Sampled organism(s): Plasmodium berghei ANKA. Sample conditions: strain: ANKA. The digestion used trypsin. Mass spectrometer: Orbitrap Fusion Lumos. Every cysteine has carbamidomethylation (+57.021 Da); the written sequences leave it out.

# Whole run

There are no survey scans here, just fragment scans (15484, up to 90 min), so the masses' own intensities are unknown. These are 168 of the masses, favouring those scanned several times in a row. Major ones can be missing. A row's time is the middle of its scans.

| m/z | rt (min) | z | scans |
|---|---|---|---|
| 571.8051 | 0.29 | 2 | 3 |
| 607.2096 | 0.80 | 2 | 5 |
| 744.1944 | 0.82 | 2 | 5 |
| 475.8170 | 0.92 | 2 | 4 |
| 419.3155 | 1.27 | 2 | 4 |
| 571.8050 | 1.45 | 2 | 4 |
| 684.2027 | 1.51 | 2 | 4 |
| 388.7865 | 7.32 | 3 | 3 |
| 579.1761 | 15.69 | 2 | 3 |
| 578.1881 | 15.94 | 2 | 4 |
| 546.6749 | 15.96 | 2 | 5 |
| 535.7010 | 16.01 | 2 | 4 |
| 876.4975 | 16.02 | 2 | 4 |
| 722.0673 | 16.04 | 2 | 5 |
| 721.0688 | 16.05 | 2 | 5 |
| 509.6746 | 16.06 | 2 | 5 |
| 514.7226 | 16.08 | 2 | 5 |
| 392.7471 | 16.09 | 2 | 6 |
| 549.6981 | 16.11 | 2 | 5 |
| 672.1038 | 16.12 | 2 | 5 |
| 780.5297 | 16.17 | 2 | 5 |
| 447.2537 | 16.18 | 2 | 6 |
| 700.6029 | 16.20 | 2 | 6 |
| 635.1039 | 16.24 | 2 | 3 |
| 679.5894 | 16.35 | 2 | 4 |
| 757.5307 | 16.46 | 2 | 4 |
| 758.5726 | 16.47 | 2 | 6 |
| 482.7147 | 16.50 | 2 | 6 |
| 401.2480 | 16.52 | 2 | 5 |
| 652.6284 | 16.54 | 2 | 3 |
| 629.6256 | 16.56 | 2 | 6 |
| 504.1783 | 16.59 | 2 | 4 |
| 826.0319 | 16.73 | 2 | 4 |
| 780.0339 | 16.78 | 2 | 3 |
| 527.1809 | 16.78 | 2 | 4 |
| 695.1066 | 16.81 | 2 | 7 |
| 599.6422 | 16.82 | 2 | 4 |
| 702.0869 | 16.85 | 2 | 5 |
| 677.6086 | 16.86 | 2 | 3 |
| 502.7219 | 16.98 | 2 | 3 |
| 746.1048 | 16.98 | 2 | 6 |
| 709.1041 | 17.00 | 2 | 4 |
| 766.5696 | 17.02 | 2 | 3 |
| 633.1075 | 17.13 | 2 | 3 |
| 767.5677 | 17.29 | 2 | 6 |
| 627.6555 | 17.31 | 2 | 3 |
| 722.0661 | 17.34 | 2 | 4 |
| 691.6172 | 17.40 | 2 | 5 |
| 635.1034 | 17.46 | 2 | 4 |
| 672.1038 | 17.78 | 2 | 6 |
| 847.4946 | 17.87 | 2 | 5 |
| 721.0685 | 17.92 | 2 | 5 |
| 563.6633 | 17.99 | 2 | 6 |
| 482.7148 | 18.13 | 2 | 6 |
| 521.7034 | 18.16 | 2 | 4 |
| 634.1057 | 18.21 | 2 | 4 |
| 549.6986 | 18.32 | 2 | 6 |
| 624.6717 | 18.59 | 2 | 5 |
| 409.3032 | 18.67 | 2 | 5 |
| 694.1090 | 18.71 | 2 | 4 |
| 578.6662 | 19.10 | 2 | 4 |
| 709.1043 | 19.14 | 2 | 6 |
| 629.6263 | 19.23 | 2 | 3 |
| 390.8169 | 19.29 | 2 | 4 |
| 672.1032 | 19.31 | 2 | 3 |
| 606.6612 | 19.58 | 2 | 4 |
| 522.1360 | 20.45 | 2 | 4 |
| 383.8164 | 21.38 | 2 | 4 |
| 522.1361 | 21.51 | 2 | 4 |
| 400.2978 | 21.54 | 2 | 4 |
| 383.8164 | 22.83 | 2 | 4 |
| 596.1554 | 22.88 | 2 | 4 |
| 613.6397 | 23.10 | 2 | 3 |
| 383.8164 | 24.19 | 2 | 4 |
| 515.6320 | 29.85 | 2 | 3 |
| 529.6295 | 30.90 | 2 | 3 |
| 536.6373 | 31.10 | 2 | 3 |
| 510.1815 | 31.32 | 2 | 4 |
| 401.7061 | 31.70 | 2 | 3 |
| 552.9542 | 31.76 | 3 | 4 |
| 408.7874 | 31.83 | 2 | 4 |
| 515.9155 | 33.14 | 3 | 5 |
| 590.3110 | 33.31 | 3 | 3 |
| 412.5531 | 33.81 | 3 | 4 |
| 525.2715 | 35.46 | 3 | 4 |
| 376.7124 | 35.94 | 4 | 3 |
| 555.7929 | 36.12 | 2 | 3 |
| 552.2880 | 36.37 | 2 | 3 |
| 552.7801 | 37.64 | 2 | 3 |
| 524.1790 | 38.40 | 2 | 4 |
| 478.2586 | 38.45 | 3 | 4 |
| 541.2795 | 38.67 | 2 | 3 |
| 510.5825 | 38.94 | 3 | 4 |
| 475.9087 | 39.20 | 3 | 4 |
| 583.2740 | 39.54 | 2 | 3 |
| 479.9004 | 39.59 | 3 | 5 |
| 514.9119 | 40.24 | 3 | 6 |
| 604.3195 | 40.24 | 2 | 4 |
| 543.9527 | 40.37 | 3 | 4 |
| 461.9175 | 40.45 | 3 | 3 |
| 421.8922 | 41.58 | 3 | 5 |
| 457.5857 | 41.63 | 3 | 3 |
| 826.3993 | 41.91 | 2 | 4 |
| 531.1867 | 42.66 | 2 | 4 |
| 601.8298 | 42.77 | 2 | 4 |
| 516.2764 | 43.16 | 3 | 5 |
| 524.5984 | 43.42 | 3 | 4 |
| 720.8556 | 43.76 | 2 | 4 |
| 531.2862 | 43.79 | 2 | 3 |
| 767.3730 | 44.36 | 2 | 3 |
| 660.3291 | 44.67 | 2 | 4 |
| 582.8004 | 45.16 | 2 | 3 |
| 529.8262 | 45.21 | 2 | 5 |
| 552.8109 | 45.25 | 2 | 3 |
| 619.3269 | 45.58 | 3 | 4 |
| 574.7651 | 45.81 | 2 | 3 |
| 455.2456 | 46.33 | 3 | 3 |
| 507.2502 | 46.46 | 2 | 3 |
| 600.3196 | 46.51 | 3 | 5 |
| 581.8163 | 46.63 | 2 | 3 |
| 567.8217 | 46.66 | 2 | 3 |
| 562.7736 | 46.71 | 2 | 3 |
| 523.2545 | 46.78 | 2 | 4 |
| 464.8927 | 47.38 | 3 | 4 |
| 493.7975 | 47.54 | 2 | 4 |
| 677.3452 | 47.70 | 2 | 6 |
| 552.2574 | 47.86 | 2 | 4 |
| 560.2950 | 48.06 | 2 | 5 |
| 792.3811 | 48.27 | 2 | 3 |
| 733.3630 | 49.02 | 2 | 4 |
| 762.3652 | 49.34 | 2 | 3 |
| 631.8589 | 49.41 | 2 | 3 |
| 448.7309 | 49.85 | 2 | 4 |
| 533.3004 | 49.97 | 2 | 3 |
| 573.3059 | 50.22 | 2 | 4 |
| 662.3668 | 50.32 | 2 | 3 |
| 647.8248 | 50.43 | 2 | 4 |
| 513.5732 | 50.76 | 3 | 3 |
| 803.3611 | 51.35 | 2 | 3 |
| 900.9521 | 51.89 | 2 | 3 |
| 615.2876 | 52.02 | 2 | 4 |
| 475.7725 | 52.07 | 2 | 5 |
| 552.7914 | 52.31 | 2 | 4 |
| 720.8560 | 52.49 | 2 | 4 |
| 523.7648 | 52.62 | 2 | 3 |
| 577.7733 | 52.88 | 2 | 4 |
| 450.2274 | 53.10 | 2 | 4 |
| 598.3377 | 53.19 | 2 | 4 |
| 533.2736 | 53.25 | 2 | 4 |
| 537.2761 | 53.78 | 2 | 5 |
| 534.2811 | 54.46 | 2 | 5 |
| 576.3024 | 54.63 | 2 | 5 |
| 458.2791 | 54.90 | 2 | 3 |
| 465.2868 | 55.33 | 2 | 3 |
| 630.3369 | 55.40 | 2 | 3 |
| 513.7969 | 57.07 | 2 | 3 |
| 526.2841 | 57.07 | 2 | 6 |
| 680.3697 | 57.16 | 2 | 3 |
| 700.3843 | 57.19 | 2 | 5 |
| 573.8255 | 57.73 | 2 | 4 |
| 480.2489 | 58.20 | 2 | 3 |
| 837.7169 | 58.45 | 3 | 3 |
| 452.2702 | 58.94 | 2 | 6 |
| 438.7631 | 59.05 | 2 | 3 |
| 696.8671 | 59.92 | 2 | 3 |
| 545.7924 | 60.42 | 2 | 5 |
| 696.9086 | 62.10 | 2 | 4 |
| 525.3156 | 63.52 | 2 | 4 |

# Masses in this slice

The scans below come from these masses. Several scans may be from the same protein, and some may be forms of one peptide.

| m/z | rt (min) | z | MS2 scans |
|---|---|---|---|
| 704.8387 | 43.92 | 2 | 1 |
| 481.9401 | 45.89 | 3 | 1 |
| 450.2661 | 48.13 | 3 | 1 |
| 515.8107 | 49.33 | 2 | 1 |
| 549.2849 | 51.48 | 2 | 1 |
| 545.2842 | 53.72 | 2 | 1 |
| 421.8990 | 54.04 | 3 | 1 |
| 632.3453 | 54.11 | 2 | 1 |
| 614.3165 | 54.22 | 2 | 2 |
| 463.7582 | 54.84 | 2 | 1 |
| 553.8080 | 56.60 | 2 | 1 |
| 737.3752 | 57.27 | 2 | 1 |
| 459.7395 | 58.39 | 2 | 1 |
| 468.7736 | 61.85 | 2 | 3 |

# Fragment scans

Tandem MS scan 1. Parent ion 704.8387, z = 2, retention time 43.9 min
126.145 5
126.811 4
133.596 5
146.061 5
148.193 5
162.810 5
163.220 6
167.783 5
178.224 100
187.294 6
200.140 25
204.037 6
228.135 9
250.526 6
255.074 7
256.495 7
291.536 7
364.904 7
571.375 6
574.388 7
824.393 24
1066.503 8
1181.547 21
Candidates, best first:
1) NIDEIYETQQR: very likely
Peak identities: 824.393 (y6) | 1066.503 (y8) | 1181.547 (y9) | 228.135 (b2) | 200.140 (a2)

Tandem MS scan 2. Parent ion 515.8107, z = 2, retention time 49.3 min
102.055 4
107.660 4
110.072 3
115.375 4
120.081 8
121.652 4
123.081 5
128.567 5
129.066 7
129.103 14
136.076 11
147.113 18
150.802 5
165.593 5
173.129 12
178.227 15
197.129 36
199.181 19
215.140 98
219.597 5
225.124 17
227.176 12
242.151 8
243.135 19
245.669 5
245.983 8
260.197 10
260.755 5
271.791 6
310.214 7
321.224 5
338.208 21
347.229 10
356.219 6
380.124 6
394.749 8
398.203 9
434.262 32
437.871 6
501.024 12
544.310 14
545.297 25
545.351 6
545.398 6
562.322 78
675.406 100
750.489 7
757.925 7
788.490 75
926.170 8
Candidates, best first:
1) EIIIQSSLK: near certain
Peak identities: 147.113 (y1) | 260.197 (y2) | 347.229 (y3) | 434.262 (y4) | 562.322 (y5) | 675.406 (y6) | 338.208 (y6^2) | 788.490 (y7) | 394.749 (y7^2) | 243.135 (b2) | 356.219 (b3) | 129.103 (y1-H2O) | 544.310 (y5-H2O) | 545.297 (y5-NH3) | 225.124 (b2-H2O) | 102.055 (a1) | 215.140 (a2) | 199.181 (II-CO internal) | 227.176 (II internal) | 242.151 (IQ internal)

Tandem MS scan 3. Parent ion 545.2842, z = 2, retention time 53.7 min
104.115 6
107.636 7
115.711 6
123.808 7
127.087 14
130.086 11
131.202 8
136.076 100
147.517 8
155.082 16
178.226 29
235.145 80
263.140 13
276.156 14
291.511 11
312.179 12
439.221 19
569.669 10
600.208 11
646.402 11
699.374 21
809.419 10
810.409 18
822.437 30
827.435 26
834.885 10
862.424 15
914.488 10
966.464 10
Candidates, best first:
1) YVQFLYEK: near certain
Peak identities: 276.156 (y2) | 439.221 (y3) | 699.374 (y5) | 827.435 (y6) | 263.140 (b2) | 130.086 (y1-NH3) | 809.419 (y6-H2O) | 810.409 (y6-NH3) | 235.145 (a2) | 136.076 (Y immonium)

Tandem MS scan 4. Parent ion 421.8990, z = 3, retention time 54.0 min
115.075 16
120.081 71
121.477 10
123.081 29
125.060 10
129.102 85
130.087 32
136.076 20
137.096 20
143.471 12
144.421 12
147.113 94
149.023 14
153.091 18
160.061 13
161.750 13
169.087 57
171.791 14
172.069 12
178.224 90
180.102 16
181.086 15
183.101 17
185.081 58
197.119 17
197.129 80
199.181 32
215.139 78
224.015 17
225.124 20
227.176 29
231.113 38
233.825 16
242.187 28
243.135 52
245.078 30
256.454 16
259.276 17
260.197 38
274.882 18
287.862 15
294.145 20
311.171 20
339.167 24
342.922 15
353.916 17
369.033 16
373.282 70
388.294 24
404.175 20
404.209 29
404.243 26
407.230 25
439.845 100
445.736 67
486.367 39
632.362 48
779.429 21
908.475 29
Candidates, best first:
1) ELIEFDELKK: near certain
Peak identities: 147.113 (y1) | 388.294 (y3) | 632.362 (y5) | 779.429 (y6) | 908.475 (y7) | 243.135 (b2) | 129.102 (y1-H2O) | 130.087 (y1-NH3) | 445.736 (y7-H2O^2) | 225.124 (b2-H2O) | 215.139 (a2) | 120.081 (F immonium)

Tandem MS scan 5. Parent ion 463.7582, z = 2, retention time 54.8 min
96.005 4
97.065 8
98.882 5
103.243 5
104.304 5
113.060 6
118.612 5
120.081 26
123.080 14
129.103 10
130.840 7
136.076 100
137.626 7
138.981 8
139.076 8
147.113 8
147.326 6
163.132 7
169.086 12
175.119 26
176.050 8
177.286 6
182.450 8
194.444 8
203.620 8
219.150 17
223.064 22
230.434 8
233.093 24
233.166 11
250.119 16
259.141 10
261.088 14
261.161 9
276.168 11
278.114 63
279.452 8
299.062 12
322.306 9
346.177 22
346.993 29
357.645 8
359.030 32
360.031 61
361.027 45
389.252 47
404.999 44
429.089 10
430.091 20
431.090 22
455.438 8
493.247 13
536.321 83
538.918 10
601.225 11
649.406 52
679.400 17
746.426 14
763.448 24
Candidates, best first:
1) YNIFITR: near certain
Peak identities: 175.119 (y1) | 276.168 (y2) | 389.252 (y3) | 536.321 (y4) | 649.406 (y5) | 763.448 (y6) | 278.114 (b2) | 259.141 (y2-NH3) | 746.426 (y6-NH3) | 261.088 (b2-NH3) | 250.119 (a2) | 233.166 (IF-CO internal) | 261.161 (IF internal) | 120.081 (F immonium) | 136.076 (Y immonium)

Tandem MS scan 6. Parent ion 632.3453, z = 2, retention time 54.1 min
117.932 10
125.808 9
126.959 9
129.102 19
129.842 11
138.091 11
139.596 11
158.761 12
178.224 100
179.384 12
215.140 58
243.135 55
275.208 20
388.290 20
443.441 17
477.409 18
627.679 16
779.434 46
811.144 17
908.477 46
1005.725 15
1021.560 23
Same neutral mass as scan 4, in a different charge state and at about the same time. Shared peaks include that scan's b2, y3, y6 and y7.
Candidates, best first:
1) ELIEFDELKK: near certain
Peak identities: 275.208 (y2) | 388.290 (y3) | 779.434 (y6) | 908.477 (y7) | 1021.560 (y8) | 243.135 (b2) | 129.102 (y1-H2O) | 215.140 (a2)

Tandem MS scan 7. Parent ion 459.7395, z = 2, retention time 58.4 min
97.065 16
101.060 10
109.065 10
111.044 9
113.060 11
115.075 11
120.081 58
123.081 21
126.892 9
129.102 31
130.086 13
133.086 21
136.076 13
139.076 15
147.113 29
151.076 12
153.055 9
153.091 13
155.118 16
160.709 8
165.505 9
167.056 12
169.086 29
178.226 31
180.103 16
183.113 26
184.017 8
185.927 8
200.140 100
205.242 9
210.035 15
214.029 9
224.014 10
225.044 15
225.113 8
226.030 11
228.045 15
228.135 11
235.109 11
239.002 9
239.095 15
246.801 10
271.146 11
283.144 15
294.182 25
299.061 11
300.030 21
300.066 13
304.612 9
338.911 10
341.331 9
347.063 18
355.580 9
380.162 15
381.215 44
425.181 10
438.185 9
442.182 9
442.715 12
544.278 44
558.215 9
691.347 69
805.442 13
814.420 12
Candidates, best first:
1) NLFYSFK: near certain
Peak identities: 147.113 (y1) | 294.182 (y2) | 381.215 (y3) | 544.278 (y4) | 691.347 (y5) | 228.135 (b2) | 129.102 (y1-H2O) | 130.086 (y1-NH3) | 200.140 (a2) | 120.081 (F immonium) | 136.076 (Y immonium)

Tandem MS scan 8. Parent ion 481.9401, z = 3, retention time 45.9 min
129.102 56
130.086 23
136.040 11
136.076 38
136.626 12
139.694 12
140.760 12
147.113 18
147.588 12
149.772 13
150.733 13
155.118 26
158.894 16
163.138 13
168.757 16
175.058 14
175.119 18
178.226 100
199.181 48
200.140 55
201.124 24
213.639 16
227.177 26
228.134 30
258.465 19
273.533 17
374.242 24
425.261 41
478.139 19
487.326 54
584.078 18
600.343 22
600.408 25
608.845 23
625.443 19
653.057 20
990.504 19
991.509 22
Candidates, best first:
1) KKDVEDELINLK: near certain
Peak identities: 147.113 (y1) | 374.242 (y3) | 487.326 (y4) | 600.408 (y5) | 129.102 (b2^2) | 600.343 (b5) | 130.086 (y1-NH3)

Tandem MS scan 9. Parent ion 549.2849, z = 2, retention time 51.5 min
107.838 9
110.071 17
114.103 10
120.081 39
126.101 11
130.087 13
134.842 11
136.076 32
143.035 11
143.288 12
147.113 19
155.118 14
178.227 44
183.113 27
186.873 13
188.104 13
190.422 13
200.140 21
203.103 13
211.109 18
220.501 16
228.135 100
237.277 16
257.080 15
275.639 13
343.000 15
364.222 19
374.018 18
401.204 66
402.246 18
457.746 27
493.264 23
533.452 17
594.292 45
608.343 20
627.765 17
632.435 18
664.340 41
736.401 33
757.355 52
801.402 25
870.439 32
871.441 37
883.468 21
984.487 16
Candidates, best first:
1) LNIYGNEFK: near certain
Peak identities: 147.113 (y1) | 594.292 (y5) | 757.355 (y6) | 870.439 (y7) | 984.487 (y8) | 228.135 (b2) | 130.087 (y1-NH3) | 211.109 (b2-NH3) | 200.140 (a2) | 120.081 (F immonium) | 136.076 (Y immonium)

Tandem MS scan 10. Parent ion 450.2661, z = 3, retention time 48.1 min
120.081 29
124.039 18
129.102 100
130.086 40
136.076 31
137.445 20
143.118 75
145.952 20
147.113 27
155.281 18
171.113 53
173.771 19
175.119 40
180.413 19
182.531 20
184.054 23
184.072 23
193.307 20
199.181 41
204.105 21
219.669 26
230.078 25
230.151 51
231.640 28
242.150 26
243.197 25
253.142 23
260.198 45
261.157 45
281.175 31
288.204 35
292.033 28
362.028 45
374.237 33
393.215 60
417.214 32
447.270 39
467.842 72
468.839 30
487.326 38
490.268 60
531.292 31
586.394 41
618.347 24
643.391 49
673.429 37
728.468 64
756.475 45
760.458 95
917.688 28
Candidates, best first:
1) TKYPVSSVNILK: near certain
Peak identities: 147.113 (y1) | 260.198 (y2) | 487.326 (y4) | 586.394 (y5) | 673.429 (y6) | 760.458 (y7) | 230.151 (b2) | 393.215 (b3) | 490.268 (b4) | 129.102 (y1-H2O) | 130.086 (y1-NH3) | 136.076 (Y immonium)

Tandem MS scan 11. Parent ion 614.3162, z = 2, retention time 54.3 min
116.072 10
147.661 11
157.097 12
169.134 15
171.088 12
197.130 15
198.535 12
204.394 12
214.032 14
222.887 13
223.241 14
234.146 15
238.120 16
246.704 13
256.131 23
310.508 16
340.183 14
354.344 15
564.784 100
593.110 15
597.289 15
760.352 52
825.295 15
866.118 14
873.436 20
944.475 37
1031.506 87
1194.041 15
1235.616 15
Candidates, best first:
1) VPSALYSFESK: near certain
Peak identities: 234.146 (y2) | 597.289 (y5) | 760.352 (y6) | 873.436 (y7) | 944.475 (y8) | 1031.506 (y9) | 564.784 (y10^2) | 197.130 (b2) | 169.134 (a2) | 238.120 (PSA-H2O internal) | 256.131 (PSA internal)

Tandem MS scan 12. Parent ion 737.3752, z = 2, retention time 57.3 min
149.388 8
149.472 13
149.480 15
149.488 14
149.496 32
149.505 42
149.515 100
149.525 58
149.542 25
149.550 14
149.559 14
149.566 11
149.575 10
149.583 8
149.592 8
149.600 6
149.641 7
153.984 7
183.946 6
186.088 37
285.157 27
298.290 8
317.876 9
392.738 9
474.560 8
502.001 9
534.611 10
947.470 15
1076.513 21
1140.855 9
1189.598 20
Candidates, best first:
1) ANVLENISEEDLK: very likely
Peak identities: 947.470 (y8) | 1076.513 (y9) | 1189.598 (y10) | 186.088 (b2) | 285.157 (b3)

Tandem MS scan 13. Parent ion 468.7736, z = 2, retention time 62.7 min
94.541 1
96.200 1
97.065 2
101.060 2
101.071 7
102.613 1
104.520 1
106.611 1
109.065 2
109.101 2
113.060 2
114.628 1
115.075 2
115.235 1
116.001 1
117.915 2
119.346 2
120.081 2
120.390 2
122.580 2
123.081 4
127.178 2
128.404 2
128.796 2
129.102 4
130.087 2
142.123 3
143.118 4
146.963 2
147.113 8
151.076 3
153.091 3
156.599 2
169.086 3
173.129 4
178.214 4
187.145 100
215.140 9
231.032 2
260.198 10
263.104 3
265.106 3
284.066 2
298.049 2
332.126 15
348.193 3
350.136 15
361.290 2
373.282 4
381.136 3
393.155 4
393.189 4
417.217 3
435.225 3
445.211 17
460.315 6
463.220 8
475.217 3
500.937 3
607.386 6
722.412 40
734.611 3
Candidates, best first:
1) TIDFSLIK: near certain
Peak identities: 147.113 (y1) | 260.198 (y2) | 373.282 (y3) | 460.315 (y4) | 607.386 (y5) | 722.412 (y6) | 215.140 (b2) | 129.102 (y1-H2O) | 130.087 (y1-NH3) | 187.145 (a2) | 263.104 (DF internal) | 332.126 (DFS-H2O internal) | 348.193 (FSL internal) | 350.136 (DFS internal) | 463.220 (IDFS internal) | 120.081 (F immonium)

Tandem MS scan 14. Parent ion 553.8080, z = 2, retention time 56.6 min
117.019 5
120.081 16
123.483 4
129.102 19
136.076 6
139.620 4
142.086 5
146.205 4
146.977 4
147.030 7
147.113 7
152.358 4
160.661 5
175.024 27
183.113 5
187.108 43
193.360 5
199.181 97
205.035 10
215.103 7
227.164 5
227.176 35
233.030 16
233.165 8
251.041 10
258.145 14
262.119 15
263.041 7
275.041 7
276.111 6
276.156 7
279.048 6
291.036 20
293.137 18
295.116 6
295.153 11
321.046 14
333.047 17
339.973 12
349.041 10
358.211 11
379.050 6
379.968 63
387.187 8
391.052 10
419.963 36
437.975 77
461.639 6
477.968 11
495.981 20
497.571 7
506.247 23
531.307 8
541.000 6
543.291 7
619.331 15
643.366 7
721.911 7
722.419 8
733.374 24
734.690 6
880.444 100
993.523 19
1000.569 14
Candidates, best first:
1) IIFNITEEK: near certain
Peak identities: 147.113 (y1) | 276.156 (y2) | 506.247 (y4) | 619.331 (y5) | 733.374 (y6) | 880.444 (y7) | 993.523 (y8) | 227.176 (b2) | 129.102 (y1-H2O) | 258.145 (y2-H2O) | 387.187 (y3-H2O) | 199.181 (a2) | 120.081 (F immonium)

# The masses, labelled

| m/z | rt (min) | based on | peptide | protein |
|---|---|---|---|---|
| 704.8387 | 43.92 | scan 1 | NIDEIYETQQR | Uncharacterized protein (A0A509AM21) |
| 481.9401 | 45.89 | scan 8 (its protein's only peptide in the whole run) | KKDVEDELINLK | E3 ubiquitin protein ligase (A0A509ADN4) (rests on one peptide) |
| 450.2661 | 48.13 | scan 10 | TKYPVSSVNILK | T-complex protein 1 subunit alpha (A0A509AI32) |
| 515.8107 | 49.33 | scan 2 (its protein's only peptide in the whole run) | EIIIQSSLK | Aurora kinase (A0A509AG95) (rests on one peptide) |
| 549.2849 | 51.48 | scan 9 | LNIYGNEFK | Kelch domain-containing protein (A0A509AH04) |
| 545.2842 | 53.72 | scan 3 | YVQFLYEK | Uncharacterized protein (A0A509AM21) |
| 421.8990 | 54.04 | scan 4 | ELIEFDELKK | Uncharacterized protein (A0A509AM21) |
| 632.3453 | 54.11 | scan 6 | ELIEFDELKK | Uncharacterized protein (A0A509AM21) |
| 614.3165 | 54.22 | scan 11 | VPSALYSFESK | Kelch domain-containing protein (A0A509AH04) |
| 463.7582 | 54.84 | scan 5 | YNIFITR | Uncharacterized protein (A0A509AM21) |
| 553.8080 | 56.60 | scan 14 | IIFNITEEK | Uncharacterized protein (A0A509AM21) |
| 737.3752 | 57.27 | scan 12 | ANVLENISEEDLK | Uncharacterized protein (A0A509AM21) |
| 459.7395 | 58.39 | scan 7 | NLFYSFK | Uncharacterized protein (A0A509AM21) |
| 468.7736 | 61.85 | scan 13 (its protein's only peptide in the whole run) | TIDFSLIK | Btz domain-containing protein (A0A509AL36) (rests on one peptide) |

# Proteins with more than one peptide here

- Scans 1, 3, 4, 5, 6, 7, 12 and 14: 7 peptides of Uncharacterized protein (PBANKA_0920400, A0A509AM21). These scans cover residues 482-494, 504-514, 985-991, 1050-1058, 1128-1135, 1181-1187 and 1670-1679 of its 1902 residues.
- Scans 9 and 11: 2 peptides of Kelch domain-containing protein (PBANKA_0609100, A0A509AH04). These scans cover residues 696-706 and 1082-1090 of its 1169 residues.